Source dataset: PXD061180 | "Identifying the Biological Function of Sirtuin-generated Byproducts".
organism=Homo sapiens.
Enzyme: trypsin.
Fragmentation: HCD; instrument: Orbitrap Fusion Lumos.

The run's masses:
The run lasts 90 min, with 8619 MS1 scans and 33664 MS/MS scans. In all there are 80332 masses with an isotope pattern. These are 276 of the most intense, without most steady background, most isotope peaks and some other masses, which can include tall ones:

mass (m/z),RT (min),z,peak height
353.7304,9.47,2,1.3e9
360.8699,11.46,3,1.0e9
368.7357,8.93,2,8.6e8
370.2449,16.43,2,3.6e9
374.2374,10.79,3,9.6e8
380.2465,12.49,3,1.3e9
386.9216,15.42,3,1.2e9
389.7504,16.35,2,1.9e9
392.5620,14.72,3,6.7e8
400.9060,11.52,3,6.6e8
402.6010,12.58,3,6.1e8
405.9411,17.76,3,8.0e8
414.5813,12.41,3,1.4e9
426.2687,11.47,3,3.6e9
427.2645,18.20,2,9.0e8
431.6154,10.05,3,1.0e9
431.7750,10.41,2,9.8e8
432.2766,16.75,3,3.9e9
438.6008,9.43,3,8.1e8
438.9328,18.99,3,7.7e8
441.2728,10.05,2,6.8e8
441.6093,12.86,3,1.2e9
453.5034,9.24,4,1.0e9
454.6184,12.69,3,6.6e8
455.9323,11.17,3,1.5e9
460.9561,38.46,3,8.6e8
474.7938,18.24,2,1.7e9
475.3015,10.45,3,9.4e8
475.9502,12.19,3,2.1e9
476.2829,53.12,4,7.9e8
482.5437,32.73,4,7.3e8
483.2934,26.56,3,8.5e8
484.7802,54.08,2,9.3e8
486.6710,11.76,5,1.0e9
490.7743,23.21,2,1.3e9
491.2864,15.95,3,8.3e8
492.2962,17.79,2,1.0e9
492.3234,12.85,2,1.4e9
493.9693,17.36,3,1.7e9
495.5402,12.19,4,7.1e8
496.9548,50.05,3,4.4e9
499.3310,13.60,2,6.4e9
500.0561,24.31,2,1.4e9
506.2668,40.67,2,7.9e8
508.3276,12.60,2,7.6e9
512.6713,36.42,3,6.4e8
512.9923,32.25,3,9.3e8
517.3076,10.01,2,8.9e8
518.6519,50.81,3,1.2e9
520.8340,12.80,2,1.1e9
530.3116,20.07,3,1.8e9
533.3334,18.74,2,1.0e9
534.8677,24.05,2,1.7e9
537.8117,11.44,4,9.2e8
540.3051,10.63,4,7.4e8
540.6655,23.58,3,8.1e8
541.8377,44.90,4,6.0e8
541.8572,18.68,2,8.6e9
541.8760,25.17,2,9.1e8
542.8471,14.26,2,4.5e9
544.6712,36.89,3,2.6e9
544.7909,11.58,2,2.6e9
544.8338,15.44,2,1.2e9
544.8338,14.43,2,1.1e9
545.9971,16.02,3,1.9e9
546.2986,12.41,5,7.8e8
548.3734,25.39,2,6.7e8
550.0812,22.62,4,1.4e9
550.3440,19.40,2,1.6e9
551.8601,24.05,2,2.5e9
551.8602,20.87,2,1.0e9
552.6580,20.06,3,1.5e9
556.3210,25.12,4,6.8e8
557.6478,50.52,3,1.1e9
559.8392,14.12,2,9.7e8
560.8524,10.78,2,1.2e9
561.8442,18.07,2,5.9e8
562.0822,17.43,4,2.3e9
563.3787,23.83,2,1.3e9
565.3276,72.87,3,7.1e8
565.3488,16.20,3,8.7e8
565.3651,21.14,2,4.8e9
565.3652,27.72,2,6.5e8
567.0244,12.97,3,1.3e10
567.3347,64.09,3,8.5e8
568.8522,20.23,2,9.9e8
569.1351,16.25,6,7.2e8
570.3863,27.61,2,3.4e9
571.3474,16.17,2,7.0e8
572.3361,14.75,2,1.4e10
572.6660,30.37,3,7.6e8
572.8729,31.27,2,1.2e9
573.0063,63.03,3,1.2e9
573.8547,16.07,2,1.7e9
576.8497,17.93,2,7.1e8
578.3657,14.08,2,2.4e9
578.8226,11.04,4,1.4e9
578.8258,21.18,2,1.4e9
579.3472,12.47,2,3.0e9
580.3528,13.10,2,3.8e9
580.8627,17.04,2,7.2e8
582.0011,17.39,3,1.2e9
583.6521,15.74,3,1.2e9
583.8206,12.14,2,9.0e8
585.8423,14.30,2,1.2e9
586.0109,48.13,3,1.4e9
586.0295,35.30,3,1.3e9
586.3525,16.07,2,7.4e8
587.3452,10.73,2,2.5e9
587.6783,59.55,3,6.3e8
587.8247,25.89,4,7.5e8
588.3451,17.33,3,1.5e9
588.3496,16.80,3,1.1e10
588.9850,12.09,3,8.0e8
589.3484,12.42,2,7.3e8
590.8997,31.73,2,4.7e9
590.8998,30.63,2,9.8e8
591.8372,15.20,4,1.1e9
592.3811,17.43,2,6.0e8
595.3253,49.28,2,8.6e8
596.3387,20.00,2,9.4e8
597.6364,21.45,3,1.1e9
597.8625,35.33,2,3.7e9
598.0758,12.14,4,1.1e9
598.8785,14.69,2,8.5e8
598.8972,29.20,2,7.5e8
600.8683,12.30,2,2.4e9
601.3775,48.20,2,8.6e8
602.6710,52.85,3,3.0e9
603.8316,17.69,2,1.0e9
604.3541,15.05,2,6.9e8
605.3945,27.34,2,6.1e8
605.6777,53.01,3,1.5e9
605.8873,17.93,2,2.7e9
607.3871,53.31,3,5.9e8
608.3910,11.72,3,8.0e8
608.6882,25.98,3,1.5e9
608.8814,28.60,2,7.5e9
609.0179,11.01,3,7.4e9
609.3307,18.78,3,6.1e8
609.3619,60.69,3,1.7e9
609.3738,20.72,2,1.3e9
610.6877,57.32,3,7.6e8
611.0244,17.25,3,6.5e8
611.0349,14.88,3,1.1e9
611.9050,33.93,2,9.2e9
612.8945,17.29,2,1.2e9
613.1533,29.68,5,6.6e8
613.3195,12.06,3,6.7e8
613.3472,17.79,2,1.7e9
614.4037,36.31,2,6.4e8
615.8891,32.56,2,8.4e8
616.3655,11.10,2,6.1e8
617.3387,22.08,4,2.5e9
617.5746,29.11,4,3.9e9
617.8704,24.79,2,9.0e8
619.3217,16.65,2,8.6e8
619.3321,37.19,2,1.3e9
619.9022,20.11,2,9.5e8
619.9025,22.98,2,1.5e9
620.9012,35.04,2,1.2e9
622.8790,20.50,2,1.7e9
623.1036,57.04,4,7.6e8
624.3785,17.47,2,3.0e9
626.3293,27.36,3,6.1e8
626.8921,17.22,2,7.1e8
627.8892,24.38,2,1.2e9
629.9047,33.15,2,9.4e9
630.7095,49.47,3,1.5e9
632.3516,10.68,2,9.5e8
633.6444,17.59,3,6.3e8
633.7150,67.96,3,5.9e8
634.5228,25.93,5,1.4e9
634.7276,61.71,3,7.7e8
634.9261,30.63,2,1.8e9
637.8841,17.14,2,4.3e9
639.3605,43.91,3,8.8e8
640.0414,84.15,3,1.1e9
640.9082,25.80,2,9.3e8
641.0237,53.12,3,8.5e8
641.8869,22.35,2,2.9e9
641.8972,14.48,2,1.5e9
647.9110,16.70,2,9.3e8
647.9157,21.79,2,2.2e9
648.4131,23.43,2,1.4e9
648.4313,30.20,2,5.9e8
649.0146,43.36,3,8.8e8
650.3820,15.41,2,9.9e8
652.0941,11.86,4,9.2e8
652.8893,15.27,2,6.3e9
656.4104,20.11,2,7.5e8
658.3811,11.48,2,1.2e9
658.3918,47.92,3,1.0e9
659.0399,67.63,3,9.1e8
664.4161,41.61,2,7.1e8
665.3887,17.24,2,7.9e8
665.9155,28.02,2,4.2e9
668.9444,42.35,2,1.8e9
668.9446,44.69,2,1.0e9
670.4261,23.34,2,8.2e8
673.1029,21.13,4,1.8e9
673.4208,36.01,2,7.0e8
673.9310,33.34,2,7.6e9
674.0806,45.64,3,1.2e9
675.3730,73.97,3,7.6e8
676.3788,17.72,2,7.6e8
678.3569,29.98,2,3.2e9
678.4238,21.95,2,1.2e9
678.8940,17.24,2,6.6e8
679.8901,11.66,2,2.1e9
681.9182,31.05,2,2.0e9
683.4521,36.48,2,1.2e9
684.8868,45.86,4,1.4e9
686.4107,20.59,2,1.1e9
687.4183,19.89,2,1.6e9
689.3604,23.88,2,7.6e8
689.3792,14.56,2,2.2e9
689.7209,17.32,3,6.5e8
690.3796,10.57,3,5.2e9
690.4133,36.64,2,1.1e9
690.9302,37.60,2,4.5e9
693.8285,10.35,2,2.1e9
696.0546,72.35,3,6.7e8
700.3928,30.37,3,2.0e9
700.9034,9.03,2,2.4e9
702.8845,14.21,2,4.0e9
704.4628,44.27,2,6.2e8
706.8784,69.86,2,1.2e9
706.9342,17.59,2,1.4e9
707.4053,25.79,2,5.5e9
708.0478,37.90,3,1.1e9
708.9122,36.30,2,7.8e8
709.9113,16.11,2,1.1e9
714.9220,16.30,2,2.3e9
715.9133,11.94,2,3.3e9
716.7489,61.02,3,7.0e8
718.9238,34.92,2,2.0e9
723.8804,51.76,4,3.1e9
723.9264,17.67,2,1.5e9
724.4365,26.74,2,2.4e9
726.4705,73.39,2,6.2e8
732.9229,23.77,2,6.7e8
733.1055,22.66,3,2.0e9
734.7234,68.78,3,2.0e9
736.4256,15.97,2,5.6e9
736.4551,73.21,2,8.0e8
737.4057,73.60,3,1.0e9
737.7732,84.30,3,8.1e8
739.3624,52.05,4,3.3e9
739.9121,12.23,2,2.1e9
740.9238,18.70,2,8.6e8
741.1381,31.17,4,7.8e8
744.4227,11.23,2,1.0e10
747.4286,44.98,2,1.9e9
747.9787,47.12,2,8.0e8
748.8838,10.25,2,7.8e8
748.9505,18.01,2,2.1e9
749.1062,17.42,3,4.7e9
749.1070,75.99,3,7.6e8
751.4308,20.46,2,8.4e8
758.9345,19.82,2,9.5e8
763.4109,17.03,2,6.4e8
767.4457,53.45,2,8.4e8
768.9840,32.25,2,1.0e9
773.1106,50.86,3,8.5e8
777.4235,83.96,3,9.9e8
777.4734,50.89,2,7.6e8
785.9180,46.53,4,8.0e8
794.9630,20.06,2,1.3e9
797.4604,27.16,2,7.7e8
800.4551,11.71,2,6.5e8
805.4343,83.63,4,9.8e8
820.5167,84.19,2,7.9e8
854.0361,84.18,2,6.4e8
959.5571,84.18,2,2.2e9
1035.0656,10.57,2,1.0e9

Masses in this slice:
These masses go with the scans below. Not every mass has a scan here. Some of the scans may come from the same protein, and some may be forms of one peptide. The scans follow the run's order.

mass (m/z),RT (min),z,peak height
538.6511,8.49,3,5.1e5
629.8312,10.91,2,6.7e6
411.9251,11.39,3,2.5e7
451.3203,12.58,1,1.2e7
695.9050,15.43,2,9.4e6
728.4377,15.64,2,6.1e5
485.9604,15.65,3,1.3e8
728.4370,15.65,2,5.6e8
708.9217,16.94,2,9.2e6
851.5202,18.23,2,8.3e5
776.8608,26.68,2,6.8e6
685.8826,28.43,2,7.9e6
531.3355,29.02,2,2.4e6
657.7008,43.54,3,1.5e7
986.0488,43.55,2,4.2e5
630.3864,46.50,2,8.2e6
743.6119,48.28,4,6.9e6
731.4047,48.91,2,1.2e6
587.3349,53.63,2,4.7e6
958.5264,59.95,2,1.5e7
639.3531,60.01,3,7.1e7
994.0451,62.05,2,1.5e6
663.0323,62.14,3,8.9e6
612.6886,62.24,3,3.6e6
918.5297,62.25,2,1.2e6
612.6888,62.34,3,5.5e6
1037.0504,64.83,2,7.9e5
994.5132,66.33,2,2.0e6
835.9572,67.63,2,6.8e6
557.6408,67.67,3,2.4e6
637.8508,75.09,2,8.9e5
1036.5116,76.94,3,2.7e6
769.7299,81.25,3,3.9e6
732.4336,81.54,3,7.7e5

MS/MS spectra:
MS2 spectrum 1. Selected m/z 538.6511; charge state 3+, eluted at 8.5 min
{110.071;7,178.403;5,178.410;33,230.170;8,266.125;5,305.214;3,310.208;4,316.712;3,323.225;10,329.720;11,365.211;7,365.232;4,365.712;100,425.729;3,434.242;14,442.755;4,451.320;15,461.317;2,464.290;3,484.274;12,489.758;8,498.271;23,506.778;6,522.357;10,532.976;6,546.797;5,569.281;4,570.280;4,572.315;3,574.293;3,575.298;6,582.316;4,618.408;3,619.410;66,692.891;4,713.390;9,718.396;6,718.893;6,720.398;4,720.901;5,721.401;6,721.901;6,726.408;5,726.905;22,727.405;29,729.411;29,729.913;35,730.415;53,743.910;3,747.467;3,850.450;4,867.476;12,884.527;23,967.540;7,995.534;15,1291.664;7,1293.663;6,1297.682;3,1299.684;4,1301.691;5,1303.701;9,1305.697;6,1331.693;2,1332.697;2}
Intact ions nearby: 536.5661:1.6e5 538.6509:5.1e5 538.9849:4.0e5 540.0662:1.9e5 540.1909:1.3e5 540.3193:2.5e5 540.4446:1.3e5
Top candidate: [TMTpro]-RGPDHQPAK[TMTpro], 0.99
Matched peaks:
110.07,immonium H
266.13,internal-HQ
305.21,cleaved tag
310.21,y3++
365.71,b4++
425.73,b5-NH3++
434.24,b5++
451.32,y1
461.32,b1
489.76,b6-NH3++
498.27,b6++
522.36,y2
532.98,parent-NH3+++
546.80,b7++
582.32,b8++
619.41,y3
713.39,b4-NH3
730.42,b4
747.47,y4
850.45,b5-NH3
867.48,b5
884.53,y5
967.54,a6
995.53,b6

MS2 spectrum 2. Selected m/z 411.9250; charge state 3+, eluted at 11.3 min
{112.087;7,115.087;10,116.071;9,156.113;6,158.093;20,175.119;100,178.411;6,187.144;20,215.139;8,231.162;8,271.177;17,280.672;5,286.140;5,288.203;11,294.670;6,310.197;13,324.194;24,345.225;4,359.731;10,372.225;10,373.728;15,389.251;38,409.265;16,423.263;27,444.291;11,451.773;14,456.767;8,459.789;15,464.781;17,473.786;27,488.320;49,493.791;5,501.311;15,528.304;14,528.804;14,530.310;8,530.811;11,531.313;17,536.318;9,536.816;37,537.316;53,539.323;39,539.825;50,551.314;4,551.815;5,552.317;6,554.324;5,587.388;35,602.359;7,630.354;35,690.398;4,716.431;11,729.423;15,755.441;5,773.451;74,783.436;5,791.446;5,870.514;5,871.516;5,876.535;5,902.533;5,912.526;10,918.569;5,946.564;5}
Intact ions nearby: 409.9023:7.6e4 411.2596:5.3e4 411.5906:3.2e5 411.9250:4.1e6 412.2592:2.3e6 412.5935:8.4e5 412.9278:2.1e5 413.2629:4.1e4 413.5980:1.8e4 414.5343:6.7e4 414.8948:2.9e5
Top candidate: [TMTpro]-RGEVVTIR, 0.99
Matched peaks:
112.09,immonium R-NH3
158.09,y1-NH3
175.12,y1
187.14,internal-TI-CO
215.14,internal-TI
231.16,b1++
271.18,y2-NH3
286.14,internal-GEV
288.20,y2
324.19,b3++
372.23,y3-NH3
373.73,b4++
389.25,y3
423.26,b5++
464.78,b6-H2O++
473.79,b6++
488.32,y4
501.31,b2-NH3
587.39,y5
630.35,b3-NH3
716.43,y6
729.42,b4-NH3
755.44,y7-H2O
773.45,y7
918.57,a6
946.56,b6

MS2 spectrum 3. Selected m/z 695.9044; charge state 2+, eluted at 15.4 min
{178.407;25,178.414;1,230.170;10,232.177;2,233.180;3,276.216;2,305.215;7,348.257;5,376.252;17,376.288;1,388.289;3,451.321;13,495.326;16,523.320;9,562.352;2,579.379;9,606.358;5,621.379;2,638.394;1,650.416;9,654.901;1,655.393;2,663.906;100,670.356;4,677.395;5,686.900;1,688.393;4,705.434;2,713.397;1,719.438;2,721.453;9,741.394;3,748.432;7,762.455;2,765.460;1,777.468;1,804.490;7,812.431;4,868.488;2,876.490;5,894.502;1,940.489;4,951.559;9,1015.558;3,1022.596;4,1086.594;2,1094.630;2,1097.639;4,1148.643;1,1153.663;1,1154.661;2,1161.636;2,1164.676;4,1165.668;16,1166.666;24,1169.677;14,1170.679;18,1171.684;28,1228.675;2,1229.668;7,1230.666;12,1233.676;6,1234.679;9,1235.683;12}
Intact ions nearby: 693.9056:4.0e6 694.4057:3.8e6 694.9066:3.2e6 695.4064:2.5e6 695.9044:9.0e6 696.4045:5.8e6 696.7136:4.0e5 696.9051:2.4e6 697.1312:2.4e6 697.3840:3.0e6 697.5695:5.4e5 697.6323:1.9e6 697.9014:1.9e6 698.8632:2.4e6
Top candidate: [TMTpro]-AFM[Oxidation]AAQK[TMTpro], 0.99
Matched peaks:
305.22,cleaved tag
348.26,a1
376.25,b1
451.32,y1
495.33,a2
523.32,b2
562.35,y2-NH3
579.38,y2
606.36,b3-CH4SO
650.42,y3
663.91,parent-CH4SO++
670.36,b3
677.40,b4-CH4SO
686.90,parent-H2O++
713.40,a4
721.45,y4
741.39,b4
748.43,b5-CH4SO
804.49,y5-CH4SO
812.43,b5
868.49,y5
876.49,b6-CH4SO
940.49,b6
951.56,y6-CH4SO
1015.56,y6

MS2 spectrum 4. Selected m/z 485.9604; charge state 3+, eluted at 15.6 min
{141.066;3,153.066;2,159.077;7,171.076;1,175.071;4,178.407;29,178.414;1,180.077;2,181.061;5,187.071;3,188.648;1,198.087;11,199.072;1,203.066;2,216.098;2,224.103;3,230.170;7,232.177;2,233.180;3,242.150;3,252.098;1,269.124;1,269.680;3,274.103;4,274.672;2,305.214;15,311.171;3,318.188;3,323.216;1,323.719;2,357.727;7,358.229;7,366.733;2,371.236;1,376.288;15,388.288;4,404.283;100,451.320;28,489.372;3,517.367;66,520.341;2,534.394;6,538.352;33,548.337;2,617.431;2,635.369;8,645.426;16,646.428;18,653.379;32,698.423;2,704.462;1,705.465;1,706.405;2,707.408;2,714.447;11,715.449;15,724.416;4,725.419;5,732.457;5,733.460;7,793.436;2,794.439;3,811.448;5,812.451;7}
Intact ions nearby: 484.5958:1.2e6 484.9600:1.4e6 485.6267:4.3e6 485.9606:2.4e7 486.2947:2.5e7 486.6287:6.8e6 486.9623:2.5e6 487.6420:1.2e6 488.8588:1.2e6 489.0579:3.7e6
Top candidate: [TMTpro]-VIQSADSK[TMTpro], 0.99
Matched peaks:
141.07,internal-SA-H2O
159.08,internal-SA
175.07,internal-DS-CO
187.07,internal-AD
198.09,internal-QS-H2O
203.07,internal-DS
216.10,internal-QS
242.15,internal-IQ
269.68,y2++
274.10,internal-SAD
305.21,cleaved tag
318.19,y3-H2O++
376.29,a1
404.28,b1
451.32,y1
489.37,a2
517.37,b2
520.34,y2-H2O
538.35,y2
617.43,a3
635.37,y3-H2O
645.43,b3
653.38,y3
704.46,a4
706.41,y4-H2O
714.45,b4-H2O
724.42,y4
732.46,b4
793.44,y5-H2O
811.45,y5

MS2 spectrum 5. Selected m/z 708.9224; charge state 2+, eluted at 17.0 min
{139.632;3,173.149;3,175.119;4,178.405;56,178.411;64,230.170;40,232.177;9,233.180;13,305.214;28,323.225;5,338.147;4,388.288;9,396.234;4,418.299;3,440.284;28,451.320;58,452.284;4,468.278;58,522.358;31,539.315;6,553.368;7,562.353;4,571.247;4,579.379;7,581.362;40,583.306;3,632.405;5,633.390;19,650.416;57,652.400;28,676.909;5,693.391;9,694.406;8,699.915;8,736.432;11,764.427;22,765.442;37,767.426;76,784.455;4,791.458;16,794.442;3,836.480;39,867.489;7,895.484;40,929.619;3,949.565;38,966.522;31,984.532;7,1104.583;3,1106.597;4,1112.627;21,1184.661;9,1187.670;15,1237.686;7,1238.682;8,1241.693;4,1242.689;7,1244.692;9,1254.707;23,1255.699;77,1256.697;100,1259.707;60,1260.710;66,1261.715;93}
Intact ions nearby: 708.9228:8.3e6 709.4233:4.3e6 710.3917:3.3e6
Top candidate: [TMTpro]-YLADQAK[TMTpro], 0.99
Matched peaks:
305.21,cleaved tag
440.28,a1
451.32,y1
468.28,b1
522.36,y2
553.37,a2
581.36,b2
632.41,y3-H2O
633.39,y3-NH3
650.42,y3
652.40,b3
699.92,parent-H2O++
765.44,y4
767.43,b4
836.48,y5
867.49,a5
895.48,b5
949.57,y6
966.52,b6

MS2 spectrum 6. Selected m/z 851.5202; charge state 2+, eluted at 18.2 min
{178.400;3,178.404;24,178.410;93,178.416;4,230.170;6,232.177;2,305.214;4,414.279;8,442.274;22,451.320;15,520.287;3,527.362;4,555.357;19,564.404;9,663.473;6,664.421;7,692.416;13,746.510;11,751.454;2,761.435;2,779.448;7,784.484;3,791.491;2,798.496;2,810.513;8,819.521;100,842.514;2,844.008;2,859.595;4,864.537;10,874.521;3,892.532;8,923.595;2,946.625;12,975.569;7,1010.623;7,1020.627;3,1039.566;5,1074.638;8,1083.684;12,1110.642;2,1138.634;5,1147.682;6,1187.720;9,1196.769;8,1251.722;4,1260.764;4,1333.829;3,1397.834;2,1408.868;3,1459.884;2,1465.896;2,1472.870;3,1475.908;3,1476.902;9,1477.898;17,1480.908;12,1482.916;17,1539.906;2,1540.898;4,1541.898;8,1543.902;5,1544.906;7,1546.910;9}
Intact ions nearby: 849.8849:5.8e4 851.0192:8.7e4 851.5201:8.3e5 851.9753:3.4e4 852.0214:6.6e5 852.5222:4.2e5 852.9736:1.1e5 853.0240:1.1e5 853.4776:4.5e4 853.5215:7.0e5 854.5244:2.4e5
Top candidate: [TMTpro]-HLHSIM[Oxidation]VLK[TMTpro], 0.99
Matched peaks:
305.21,cleaved tag
414.28,a1
442.27,b1
451.32,y1
520.29,b6++
527.36,a2
555.36,b2
564.40,y2
663.47,y3
664.42,a3
692.42,b3
746.51,y4-CH4SO
751.45,a4
761.44,b4-H2O
779.45,b4
810.51,y4
819.52,parent-CH4SO++
842.51,parent-H2O++
859.60,y5-CH4SO
864.54,a5
874.52,b5-H2O
892.53,b5
923.60,y5
946.63,y6-CH4SO
975.57,b6-CH4SO
1010.62,y6
1039.57,b6
1074.64,b7-CH4SO
1083.68,y7-CH4SO
1110.64,a7
1138.63,b7
1147.68,y7
1187.72,b8-CH4SO
1196.77,y8-CH4SO
1251.72,b8
1260.76,y8

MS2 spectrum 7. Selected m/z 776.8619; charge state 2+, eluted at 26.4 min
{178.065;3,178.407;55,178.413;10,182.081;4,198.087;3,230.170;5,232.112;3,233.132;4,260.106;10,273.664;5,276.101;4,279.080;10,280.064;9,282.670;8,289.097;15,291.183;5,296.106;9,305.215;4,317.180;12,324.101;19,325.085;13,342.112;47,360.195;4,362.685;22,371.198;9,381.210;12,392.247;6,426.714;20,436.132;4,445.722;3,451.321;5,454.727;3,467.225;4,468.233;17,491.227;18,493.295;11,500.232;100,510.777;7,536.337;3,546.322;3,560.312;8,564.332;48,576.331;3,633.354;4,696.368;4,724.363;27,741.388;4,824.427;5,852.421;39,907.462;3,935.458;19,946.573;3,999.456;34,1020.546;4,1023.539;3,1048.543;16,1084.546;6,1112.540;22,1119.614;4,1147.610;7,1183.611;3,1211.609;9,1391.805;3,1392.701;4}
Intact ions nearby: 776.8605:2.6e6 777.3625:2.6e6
Top candidate: [TMTpro]-STAC[Carbamidomethyl]QM[Oxidation]LVC[Carbamidomethyl]Y, 0.99
Matched peaks:
182.08,y1
305.22,cleaved tag
324.10,y2-H2O
342.11,y2
360.20,internal-M[Oxidation]LV
392.25,b1
436.13,internal-C[Carbamidomethyl]QM[Oxidation]
493.30,b2
536.34,a3
546.32,b3-H2O
564.33,b3
696.37,a4
724.36,b4
824.43,a5
852.42,b5
935.46,b6-CH4SO
999.46,b6
1048.54,b7-CH4SO
1084.55,a7
1112.54,b7
1147.61,b8-CH4SO
1183.61,a8
1211.61,b8

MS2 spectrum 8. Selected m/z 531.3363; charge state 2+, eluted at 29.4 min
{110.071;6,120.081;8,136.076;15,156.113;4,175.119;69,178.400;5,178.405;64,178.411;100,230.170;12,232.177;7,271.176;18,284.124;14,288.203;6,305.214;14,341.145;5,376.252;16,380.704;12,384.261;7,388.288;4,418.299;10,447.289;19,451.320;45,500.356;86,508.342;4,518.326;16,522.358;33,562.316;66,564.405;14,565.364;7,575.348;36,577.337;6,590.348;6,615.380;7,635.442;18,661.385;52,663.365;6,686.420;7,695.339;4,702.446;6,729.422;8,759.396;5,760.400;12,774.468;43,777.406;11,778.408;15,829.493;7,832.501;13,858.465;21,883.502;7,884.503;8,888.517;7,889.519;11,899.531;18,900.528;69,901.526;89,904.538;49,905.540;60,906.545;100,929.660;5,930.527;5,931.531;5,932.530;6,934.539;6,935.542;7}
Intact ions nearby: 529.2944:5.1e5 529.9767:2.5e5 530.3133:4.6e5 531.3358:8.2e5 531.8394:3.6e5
Top candidate: [TMTpro]-AADVLLR, 0.99
Matched peaks:
175.12,y1
271.18,y2-NH3
288.20,y2
305.21,cleaved tag
376.25,b1
384.26,y3-NH3
447.29,b2
500.36,y4
562.32,b3
615.38,y5
661.39,b4
686.42,y6
774.47,b5

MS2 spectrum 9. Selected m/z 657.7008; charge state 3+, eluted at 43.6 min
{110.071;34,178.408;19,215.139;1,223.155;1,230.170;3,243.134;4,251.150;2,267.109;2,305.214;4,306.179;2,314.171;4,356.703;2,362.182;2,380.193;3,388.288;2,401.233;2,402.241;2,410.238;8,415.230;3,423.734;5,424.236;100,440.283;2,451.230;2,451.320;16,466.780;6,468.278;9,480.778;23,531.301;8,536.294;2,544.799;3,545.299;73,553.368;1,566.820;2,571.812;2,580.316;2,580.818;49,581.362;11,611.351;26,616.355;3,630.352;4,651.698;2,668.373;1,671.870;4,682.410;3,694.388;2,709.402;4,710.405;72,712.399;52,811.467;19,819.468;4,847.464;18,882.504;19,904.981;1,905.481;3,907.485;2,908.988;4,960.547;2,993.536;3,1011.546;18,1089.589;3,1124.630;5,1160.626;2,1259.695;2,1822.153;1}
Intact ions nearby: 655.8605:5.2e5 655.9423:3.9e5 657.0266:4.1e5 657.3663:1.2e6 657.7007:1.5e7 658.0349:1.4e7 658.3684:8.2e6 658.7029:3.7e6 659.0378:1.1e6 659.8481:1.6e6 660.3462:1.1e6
Top candidate: [TMTpro]-YIEHLEAVTC[Carbamidomethyl]K[TMTpro], 0.99
Matched peaks:
110.07,immonium H
215.14,internal-IE-CO
223.16,internal-HL-CO
243.13,internal-IE
251.15,internal-HL
267.11,internal-EH
305.21,cleaved tag
306.18,y2++
314.17,internal-LEA
356.70,y3++
362.18,internal-IEH-H2O
380.19,internal-IEH
415.23,b4-H2O++
424.24,b4++
440.28,a1
451.23,internal-HLEA
451.32,y1
468.28,b1
480.78,b5++
536.29,b6-H2O++
545.30,b6++
553.37,a2
571.81,b7-H2O++
580.82,b7++
581.36,b2
611.35,y2
630.35,b8++
651.70,parent-H2O+++
671.87,b9-H2O++
682.41,a3
694.39,y3-H2O
710.41,b3
712.40,y3
811.47,y4
819.47,a4
847.46,b4
882.50,y5
960.55,b5
993.54,y6-H2O
1011.55,y6
1089.59,b6
1124.63,y7
1160.63,b7
1259.70,b8

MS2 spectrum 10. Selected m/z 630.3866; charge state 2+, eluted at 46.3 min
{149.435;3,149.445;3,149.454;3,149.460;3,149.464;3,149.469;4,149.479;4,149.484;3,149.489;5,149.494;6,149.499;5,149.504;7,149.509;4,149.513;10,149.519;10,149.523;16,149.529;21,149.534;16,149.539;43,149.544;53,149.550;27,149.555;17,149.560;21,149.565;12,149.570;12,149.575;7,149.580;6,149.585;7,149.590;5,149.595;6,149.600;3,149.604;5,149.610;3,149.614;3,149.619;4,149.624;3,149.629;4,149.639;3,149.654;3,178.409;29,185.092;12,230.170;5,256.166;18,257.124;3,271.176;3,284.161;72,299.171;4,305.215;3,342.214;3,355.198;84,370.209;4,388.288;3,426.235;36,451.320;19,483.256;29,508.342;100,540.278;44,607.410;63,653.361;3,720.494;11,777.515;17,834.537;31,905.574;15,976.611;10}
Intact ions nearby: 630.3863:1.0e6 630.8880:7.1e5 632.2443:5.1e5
Top candidate: [Acetyl]-AAVAAGGLVGK[TMTpro], 0.99
Matched peaks:
185.09,b2
256.17,a3
257.12,internal-AAGG
284.16,b3
299.17,internal-VAAG
305.22,cleaved tag
355.20,b4
426.24,b5
451.32,y1
483.26,b6
508.34,y2
540.28,b7
607.41,y3
653.36,b8
720.49,y4
777.52,y5
834.54,y6
905.57,y7
976.61,y8

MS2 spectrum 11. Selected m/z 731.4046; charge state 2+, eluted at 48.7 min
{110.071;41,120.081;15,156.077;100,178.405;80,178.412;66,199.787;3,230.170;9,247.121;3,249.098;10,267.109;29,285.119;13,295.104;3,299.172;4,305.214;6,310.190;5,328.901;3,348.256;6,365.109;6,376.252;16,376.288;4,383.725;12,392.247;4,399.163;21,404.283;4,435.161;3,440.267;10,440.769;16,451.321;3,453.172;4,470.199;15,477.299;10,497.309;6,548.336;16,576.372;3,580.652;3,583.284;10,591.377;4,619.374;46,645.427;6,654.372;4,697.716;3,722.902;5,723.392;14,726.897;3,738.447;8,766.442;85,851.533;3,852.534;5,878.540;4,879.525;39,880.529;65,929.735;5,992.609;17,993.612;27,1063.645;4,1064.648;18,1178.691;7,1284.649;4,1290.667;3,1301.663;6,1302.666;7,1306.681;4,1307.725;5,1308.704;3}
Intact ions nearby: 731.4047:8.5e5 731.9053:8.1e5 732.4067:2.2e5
Top candidate: [TMTpro]-ATAAFILANEH, 0.99
Matched peaks:
110.07,immonium H
120.08,immonium F
156.08,y1
267.11,y2-H2O
285.12,y2
299.17,internal-LAN
305.21,cleaved tag
348.26,a1
376.25,b1
399.16,y3
453.17,y4-NH3
470.20,y4
477.30,b2
548.34,b3
583.28,y5
591.38,a4
619.37,b4
738.45,a5
766.44,b5
851.53,a6
879.53,b6
992.61,b7
1063.65,b8

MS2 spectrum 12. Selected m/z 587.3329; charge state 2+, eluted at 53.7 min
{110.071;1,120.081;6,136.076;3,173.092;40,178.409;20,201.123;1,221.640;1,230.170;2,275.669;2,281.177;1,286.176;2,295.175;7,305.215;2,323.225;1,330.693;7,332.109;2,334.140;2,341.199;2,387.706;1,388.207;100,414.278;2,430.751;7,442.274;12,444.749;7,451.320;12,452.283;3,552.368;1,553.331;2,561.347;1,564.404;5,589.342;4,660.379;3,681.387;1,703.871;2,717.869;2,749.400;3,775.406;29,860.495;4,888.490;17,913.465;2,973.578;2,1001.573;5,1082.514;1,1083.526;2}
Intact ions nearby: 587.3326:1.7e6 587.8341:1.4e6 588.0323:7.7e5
Top candidate: [TMTpro]-HFADLLPG, 0.99
Matched peaks:
110.07,immonium H
120.08,immonium F
173.09,y2
286.18,y3
305.22,cleaved tag
334.14,internal-FAD
388.21,b4++
414.28,a1
442.27,b1
444.75,b5++
561.35,a2
589.34,b2
660.38,b3
775.41,b4
860.50,a5
888.49,b5
973.58,a6
1001.57,b6

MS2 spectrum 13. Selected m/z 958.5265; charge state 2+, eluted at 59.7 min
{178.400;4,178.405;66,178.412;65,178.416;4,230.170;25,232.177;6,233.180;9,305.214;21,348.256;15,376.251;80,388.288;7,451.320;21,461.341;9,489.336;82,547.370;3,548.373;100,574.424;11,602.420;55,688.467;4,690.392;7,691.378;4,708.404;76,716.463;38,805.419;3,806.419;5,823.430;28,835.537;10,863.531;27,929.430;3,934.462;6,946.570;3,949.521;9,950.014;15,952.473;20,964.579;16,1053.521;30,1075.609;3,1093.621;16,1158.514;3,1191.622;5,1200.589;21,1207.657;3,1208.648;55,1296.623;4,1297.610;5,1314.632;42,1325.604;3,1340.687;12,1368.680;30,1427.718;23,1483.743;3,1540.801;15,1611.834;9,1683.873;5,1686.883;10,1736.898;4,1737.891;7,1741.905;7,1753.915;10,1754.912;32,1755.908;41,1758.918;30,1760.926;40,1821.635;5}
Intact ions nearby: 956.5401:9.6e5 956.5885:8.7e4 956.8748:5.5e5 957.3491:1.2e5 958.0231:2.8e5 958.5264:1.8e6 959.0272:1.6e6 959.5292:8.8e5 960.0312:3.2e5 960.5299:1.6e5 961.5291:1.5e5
Top candidate: [TMTpro]-ALINFTEDC[Carbamidomethyl]PK[TMTpro], 0.99
Matched peaks:
305.21,cleaved tag
348.26,a1
376.25,b1
451.32,y1
461.34,a2
489.34,b2
548.37,y2
574.42,a3
602.42,b3
688.47,a4
690.39,y3-H2O
691.38,y3-NH3
708.40,y3
716.46,b4
805.42,y4-H2O
823.43,y4
835.54,a5
863.53,b5
934.46,y5-H2O
946.57,b6-H2O
949.52,parent-H2O++
950.01,parent-NH3++
952.47,y5
964.58,b6
1053.52,y6
1075.61,b7-H2O
1093.62,b7
1191.62,b8-NH3
1200.59,y7
1208.65,b8
1296.62,y8-H2O
1297.61,y8-NH3
1314.63,y8
1340.69,a9
1368.68,b9
1427.72,y9
1540.80,y10

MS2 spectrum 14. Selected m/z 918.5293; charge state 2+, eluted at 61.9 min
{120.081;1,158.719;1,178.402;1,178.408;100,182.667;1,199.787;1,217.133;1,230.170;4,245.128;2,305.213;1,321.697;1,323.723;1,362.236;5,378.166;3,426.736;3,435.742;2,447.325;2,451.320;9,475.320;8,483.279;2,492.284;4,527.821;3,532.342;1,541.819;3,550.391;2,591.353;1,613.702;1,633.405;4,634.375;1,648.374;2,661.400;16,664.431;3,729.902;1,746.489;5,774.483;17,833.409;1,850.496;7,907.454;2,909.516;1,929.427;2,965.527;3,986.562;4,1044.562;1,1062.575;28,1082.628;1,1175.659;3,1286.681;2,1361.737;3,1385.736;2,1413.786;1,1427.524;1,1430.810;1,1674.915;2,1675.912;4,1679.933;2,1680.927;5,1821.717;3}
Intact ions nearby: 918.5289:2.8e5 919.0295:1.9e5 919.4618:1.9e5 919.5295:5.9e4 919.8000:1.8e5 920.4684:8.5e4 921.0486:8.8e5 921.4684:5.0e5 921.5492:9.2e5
Top candidate: [TMTpro]-GIWIPDGENVK[TMTpro], 0.99
Matched peaks:
305.21,cleaved tag
362.24,b1
447.33,a2
451.32,y1
475.32,b2
550.39,y2
633.41,a3
661.40,b3
664.43,y3
746.49,a4
774.48,b4
850.50,y5
909.52,parent-H2O++
965.53,y6
986.56,b6
1044.56,y7-H2O
1062.58,y7
1175.66,y8
1286.68,b9
1361.74,y9
1385.74,b10

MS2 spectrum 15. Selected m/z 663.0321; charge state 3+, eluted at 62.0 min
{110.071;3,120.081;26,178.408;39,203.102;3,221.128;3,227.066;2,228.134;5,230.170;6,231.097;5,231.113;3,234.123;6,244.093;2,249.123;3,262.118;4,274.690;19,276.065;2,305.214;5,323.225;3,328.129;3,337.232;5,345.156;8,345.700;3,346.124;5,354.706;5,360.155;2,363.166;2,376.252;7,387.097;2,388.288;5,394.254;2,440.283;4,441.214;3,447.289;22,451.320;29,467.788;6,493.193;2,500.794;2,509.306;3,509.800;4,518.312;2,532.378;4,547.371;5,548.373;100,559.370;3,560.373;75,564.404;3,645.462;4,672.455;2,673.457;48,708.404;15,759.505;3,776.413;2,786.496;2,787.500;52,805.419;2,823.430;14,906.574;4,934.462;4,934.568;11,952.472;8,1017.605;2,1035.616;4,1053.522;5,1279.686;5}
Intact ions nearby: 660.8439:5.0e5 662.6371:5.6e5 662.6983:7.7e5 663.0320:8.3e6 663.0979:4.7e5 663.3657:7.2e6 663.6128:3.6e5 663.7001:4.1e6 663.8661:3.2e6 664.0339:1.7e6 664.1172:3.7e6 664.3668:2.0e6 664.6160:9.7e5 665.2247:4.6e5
Compared with scan 13, the neutral mass is about 71.04 Da heavier. Recurring here: scan 13's b1, y1, y2, y3, y4, y5 and y6. Moved by the same mass: scan 13's b2 to 560.37 (b3 here), b3 to 673.46 (b4 here), b4 to 787.50 (b5 here), b5 to 934.57 (b6 here), b6 to 1035.62 (b7 here).
Top candidate: [TMTpro]-AALINFTEDC[Carbamidomethyl]PK[TMTpro], 0.99
Matched peaks:
120.08,immonium F
203.10,internal-TE-CO
221.13,internal-FT-CO
228.13,internal-IN
231.10,internal-TE
231.11,internal-FT-H2O
234.12,internal-NF-CO
249.12,internal-FT
262.12,internal-NF
274.69,y2++
276.07,internal-DC[Carbamidomethyl]
305.21,cleaved tag
345.16,internal-NFT-H2O
346.12,internal-TED
354.71,y3++
363.17,internal-NFT
376.25,b1
447.29,b2
451.32,y1
493.19,internal-FTED
532.38,a3
548.37,y2
560.37,b3
645.46,a4
673.46,b4
708.40,y3
759.51,a5
787.50,b5
805.42,y4-H2O
823.43,y4
906.57,a6
934.46,y5-H2O
934.57,b6
952.47,y5
1017.61,b7-H2O
1035.62,b7
1053.52,y6
1279.69,b9

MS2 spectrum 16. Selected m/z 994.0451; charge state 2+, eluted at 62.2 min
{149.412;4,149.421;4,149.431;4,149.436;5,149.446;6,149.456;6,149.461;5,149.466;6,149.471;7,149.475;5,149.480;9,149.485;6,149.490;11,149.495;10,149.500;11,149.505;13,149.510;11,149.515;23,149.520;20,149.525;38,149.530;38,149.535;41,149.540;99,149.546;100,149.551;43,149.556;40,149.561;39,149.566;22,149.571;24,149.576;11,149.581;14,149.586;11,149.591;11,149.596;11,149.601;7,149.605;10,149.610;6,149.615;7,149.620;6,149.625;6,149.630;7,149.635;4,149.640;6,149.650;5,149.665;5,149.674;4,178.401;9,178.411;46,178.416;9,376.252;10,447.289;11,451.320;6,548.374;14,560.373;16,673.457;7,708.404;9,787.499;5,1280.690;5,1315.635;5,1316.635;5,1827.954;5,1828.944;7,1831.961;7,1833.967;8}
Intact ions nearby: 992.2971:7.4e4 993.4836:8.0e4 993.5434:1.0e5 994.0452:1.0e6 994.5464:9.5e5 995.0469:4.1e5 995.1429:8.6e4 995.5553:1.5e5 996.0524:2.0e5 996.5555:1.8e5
Same neutral mass as scan 15, in a different charge state and at about the same time. Shared peaks include that scan's b1, b2, b3, b4, b5, y1, y2 and y3.
Top candidate: [TMTpro]-AALINFTEDC[Carbamidomethyl]PK[TMTpro], 0.90
Matched peaks:
376.25,b1
447.29,b2
451.32,y1
548.37,y2
560.37,b3
673.46,b4
708.40,y3
787.50,b5

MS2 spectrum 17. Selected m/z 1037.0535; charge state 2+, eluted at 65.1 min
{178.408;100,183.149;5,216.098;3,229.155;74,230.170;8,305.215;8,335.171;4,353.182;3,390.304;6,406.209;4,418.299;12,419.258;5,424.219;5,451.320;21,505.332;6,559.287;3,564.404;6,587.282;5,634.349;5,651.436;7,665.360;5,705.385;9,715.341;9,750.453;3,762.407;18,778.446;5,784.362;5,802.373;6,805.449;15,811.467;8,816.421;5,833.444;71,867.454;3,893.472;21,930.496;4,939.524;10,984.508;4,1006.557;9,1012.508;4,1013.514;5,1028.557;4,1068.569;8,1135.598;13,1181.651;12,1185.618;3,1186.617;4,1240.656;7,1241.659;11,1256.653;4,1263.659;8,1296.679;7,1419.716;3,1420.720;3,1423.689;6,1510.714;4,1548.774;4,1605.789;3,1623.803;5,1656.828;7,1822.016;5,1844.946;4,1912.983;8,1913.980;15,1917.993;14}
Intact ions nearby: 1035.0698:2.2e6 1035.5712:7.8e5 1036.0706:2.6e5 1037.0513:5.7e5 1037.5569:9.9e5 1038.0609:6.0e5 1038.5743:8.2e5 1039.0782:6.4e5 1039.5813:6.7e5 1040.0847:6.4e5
Top candidate: [TMTpro]-NTNAGAPPGTAYQSPLPL, 0.99
Matched peaks:
229.16,y2
305.22,cleaved tag
353.18,internal-PPGT
419.26,b1
424.22,internal-PPGTA
587.28,internal-PPGTAY
634.35,b3
705.39,b4
762.41,b5
805.45,a6
816.42,b6-NH3
833.44,b6
930.50,b7
1185.62,b10
1186.62,b10 isotope
1240.66,y12
1256.65,b11
1419.72,b12
1420.72,b12 isotope
1844.95,b16

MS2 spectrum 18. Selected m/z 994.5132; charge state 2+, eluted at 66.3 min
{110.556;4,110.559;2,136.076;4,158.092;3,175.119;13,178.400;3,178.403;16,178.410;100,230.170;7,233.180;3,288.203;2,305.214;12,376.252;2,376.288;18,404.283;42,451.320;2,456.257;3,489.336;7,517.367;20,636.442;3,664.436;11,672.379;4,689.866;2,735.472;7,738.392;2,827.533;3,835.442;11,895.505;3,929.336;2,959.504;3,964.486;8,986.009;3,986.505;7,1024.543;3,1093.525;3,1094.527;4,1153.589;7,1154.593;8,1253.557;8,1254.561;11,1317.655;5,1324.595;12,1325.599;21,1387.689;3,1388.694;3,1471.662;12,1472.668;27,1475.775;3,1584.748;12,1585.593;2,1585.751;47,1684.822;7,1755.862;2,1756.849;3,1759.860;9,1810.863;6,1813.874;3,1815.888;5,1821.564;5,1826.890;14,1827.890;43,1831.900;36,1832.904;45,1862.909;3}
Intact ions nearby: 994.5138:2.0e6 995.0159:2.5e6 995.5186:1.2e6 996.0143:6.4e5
Top candidate: [TMTpro]-VLFAC[Carbamidomethyl]EEYAQNALR, 0.99
Matched peaks:
136.08,immonium Y
158.09,y1-NH3
175.12,y1
288.20,y2
305.21,cleaved tag
376.29,a1
404.28,b1
456.26,y4-NH3
517.37,b2
636.44,a3
664.44,b3
672.38,y6
735.47,b4
835.44,y7
895.51,b5
964.49,y8
986.01,parent-NH3++
1024.54,b6
1093.53,y9
1094.53,y9 isotope
1153.59,b7
1154.59,b7 isotope
1253.56,y10
1254.56,y10 isotope
1324.60,y11
1387.69,b9
1388.69,b9 isotope
1471.66,y12
1584.75,y13

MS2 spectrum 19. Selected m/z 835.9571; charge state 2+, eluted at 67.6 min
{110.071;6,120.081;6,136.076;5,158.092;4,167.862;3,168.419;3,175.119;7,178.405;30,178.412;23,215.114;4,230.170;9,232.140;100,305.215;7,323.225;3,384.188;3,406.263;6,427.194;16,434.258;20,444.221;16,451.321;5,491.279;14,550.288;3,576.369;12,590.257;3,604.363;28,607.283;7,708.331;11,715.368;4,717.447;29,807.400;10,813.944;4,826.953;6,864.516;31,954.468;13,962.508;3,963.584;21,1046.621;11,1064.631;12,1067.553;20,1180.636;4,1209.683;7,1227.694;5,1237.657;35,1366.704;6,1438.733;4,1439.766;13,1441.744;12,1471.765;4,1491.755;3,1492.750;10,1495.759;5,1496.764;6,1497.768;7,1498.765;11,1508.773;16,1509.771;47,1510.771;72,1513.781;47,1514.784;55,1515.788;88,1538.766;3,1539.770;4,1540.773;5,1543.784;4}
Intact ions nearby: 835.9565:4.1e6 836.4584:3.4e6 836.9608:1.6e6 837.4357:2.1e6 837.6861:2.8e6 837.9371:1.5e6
Top candidate: [TMTpro]-EGILFVTYPDGR, 0.99
Matched peaks:
120.08,immonium F
136.08,immonium Y
158.09,y1-NH3
175.12,y1
215.11,y2-NH3
232.14,y2
305.22,cleaved tag
406.26,a1
427.19,y4-NH3
434.26,b1
444.22,y4
491.28,b2
576.37,a3
590.26,y5-NH3
604.36,b3
607.28,y5
708.33,y6
717.45,b4
807.40,y7
826.95,parent-H2O++
864.52,b5
954.47,y8
963.58,b6
1046.62,b7-H2O
1064.63,b7
1067.55,y9
1180.64,y10
1209.68,b8-H2O
1227.69,b8
1237.66,y11
1439.77,b10

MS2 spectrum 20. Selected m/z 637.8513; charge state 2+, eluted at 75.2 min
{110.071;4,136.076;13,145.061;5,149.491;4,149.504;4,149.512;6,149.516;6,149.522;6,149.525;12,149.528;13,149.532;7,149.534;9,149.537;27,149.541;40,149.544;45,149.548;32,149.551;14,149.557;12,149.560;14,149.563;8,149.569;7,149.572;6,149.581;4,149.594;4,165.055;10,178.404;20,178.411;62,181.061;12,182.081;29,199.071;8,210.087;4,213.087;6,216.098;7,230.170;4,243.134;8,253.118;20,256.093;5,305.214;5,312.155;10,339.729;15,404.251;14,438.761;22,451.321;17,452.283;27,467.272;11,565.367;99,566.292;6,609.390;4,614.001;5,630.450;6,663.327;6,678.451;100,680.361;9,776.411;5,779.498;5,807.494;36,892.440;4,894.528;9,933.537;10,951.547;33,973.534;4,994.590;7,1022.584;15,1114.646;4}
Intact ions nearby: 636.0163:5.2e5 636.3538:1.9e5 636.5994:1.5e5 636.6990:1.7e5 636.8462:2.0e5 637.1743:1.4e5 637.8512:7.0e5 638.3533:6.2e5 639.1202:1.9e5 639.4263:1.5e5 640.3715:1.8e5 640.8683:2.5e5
Top candidate: [TMTpro]-FLLESGAAY, 0.99
Matched peaks:
136.08,immonium Y
182.08,y1
216.10,internal-SGA
253.12,y2
305.21,cleaved tag
452.28,b1
565.37,b2
678.45,b3
779.50,a4
807.49,b4
894.53,b5
933.54,b6-H2O
951.55,b6
994.59,a7
1022.58,b7

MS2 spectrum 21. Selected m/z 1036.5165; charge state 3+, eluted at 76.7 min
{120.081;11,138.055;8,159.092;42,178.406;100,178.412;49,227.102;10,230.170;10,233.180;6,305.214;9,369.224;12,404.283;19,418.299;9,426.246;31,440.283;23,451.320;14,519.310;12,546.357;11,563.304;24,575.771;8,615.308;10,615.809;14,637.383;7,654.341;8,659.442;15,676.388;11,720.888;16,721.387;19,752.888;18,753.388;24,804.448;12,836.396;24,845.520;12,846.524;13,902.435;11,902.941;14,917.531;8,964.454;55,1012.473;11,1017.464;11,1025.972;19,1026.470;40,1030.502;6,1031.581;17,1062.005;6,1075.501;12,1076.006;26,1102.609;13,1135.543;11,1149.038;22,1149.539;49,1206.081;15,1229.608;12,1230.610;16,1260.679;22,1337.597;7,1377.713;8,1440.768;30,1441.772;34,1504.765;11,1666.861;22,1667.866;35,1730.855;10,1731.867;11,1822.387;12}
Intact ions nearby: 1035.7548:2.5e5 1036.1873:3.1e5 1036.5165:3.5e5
Top candidate: [TMTpro]-LQLWWC[Carbamidomethyl]GGAPDSSIPDDHQGEK[TMTpro] via the M+3 peak, 0.55 or [TMTpro]-LQLWWC[Carbamidomethyl]GGAPDSSIPDDHQ[Deamidated]GEK[TMTpro] via the M+2 peak, 0.15
Either deamidation, or the instrument picked a heavier isotope.
Matched peaks, assuming the first:
159.09,immonium W
305.21,cleaved tag
418.30,b1
451.32,y1
546.36,b2
615.31,y8++
615.81,y8++ isotope
637.38,y3
659.44,b3
845.52,b4
846.52,b4 isotope
1229.61,y8
1230.61,y8 isotope

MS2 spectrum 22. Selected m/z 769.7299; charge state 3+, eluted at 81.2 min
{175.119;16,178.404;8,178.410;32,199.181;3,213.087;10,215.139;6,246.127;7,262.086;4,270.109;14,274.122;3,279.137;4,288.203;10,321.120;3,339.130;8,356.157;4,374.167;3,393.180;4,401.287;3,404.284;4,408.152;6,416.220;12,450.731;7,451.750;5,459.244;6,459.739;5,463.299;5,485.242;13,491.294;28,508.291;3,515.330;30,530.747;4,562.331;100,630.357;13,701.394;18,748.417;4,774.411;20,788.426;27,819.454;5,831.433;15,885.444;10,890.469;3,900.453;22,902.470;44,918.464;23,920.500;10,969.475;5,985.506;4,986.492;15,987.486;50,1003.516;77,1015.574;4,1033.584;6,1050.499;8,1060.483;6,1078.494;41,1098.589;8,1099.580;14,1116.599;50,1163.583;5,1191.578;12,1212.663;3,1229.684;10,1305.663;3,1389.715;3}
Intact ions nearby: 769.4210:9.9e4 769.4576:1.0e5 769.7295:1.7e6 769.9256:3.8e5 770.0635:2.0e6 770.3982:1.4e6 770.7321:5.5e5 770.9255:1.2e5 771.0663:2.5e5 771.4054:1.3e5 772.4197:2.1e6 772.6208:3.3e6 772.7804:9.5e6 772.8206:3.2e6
Top candidate: [TMTpro]-WAPDGSC[Carbamidomethyl]ILTNSADNILR, 0.99
Matched peaks:
175.12,y1
213.09,internal-PD
215.14,internal-LT
246.13,internal-C[Carbamidomethyl]I-CO
270.11,internal-PDG
274.12,internal-C[Carbamidomethyl]I
288.20,y2
374.17,internal-TNSA
401.29,y3
463.30,a1
491.29,b1
515.33,y4
562.33,b2
630.36,y5
701.39,y6
774.41,b4
788.43,y7
831.43,b5
885.44,y8-NH3
890.47,a6
900.45,b6-H2O
902.47,y8
918.46,b6
985.51,y9-H2O
986.49,y9-NH3
1003.52,y9
1050.50,a7
1060.48,b7-H2O
1078.49,b7
1098.59,y10-H2O
1099.58,y10-NH3
1116.60,y10
1163.58,a8
1191.58,b8
1212.66,y11-NH3
1229.68,y11
1389.72,y12

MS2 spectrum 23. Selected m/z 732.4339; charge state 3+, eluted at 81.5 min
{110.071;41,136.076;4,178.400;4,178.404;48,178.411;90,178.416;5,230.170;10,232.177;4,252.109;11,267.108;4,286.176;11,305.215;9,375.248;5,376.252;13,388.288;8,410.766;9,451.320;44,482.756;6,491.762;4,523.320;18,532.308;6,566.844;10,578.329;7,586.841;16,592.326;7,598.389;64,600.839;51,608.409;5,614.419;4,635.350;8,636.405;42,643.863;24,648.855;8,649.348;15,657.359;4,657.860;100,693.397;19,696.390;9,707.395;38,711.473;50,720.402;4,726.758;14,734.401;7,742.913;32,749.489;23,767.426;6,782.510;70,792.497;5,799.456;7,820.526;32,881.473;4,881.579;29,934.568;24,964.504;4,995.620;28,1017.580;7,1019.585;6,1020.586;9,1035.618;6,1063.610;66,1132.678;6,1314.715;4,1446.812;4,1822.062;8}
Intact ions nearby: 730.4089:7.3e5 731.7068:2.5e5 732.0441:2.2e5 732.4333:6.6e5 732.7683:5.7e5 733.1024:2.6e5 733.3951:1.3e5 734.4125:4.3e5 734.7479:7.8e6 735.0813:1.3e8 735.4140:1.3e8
Top candidate: [TMTpro]-AFILANEHNVALFK[TMTpro], 0.99
Matched peaks:
110.07,immonium H
252.11,internal-HN
267.11,internal-EH
305.22,cleaved tag
376.25,b1
451.32,y1
523.32,b2
566.84,y7++
592.33,b8-NH3++
598.39,y2
600.84,b8++
608.41,a3
636.41,b3
648.86,b9-H2O++
649.35,b9-NH3++
657.86,b9++
707.40,b10++
711.47,y3
726.76,parent-NH3+++
734.40,b11-NH3++
742.91,b11++
749.49,b4
782.51,y4
799.46,b12++
820.53,b5
881.58,y5
934.57,b6
995.62,y6
1035.62,a7
1063.61,b7
1132.68,y7
1314.72,b9
1446.81,y10

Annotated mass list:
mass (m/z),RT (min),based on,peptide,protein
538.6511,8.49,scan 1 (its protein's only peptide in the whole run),[TMTpro]-RGPDHQPAK[TMTpro],ZC3HAV1 (rests on one peptide)
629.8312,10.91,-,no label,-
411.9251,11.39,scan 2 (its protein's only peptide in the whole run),[TMTpro]-RGEVVTIR,TMED8 (rests on one peptide)
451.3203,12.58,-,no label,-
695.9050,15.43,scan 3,[TMTpro]-AFM[Oxidation]AAQK[TMTpro],ESRP1
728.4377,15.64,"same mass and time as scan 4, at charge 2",[TMTpro]-VIQSADSK[TMTpro],IPO5
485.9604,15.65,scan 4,[TMTpro]-VIQSADSK[TMTpro],IPO5
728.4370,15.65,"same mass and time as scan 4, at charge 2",[TMTpro]-VIQSADSK[TMTpro],IPO5
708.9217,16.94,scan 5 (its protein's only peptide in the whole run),[TMTpro]-YLADQAK[TMTpro],ERCC6 (rests on one peptide)
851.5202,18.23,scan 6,[TMTpro]-HLHSIM[Oxidation]VLK[TMTpro],IPO5
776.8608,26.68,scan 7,[TMTpro]-STAC[Carbamidomethyl]QM[Oxidation]LVC[Carbamidomethyl]Y,IPO5
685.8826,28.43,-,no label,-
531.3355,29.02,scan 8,[TMTpro]-AADVLLR,ASB6
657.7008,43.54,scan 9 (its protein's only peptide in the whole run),[TMTpro]-YIEHLEAVTC[Carbamidomethyl]K[TMTpro],AREG (rests on one peptide)
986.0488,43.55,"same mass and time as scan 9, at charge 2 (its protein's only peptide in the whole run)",[TMTpro]-YIEHLEAVTC[Carbamidomethyl]K[TMTpro],AREG (rests on one peptide)
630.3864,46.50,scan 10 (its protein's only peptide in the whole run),[Acetyl]-AAVAAGGLVGK[TMTpro],DCP1B (rests on one peptide)
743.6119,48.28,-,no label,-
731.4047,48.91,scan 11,[TMTpro]-ATAAFILANEH,IPO5
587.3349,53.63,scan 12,[TMTpro]-HFADLLPG,IPO5
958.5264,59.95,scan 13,[TMTpro]-ALINFTEDC[Carbamidomethyl]PK[TMTpro],IPO5
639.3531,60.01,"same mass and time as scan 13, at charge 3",[TMTpro]-ALINFTEDC[Carbamidomethyl]PK[TMTpro],IPO5
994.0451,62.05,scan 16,[TMTpro]-AALINFTEDC[Carbamidomethyl]PK[TMTpro],IPO5
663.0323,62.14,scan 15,[TMTpro]-AALINFTEDC[Carbamidomethyl]PK[TMTpro],IPO5
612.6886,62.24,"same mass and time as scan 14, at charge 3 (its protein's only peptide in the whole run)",[TMTpro]-GIWIPDGENVK[TMTpro],ERBB2 (rests on one peptide)
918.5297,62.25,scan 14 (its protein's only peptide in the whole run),[TMTpro]-GIWIPDGENVK[TMTpro],ERBB2 (rests on one peptide)
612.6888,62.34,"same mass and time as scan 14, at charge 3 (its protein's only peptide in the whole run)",[TMTpro]-GIWIPDGENVK[TMTpro],ERBB2 (rests on one peptide)
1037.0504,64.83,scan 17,[TMTpro]-NTNAGAPPGTAYQSPLPL,OGDH
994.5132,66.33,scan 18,[TMTpro]-VLFAC[Carbamidomethyl]EEYAQNALR,ESRP1
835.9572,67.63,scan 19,[TMTpro]-EGILFVTYPDGR,ESRP1
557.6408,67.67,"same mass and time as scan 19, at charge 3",[TMTpro]-EGILFVTYPDGR,ESRP1
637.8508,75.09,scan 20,[TMTpro]-FLLESGAAY,ASB6
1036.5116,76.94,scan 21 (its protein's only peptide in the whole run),[TMTpro]-LQLWWC[Carbamidomethyl]GGAPDSSIPDDHQGEK[TMTpro] via the M+3 peak (uncertain),"WRAP53, if the peptide is right (rests on one peptide)"
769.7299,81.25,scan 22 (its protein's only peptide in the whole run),[TMTpro]-WAPDGSC[Carbamidomethyl]ILTNSADNILR,WRAP53 (rests on one peptide)
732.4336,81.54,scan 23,[TMTpro]-AFILANEHNVALFK[TMTpro],IPO5

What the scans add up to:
- Scans 3, 18 and 19: 3 peptides of Epithelial splicing regulatory protein 1 (ESRP1, Q6NXG1). These scans cover residues 357-368, 375-388 and 501-507 of its 681 residues.
- Scans 4, 6, 7, 11, 12, 13, 15, 16 and 23: 8 peptides of Importin-5 (IPO5, O00410). These scans cover residues 196-220, 464-475, 488-496, 679-688 and 954-961 of its 1097 residues.
- Scans 8 and 20: 2 peptides of Ankyrin repeat and SOCS box protein 6 (ASB6, Q9NWX5). These scans cover residues 84-90 and 279-287 of its 421 residues.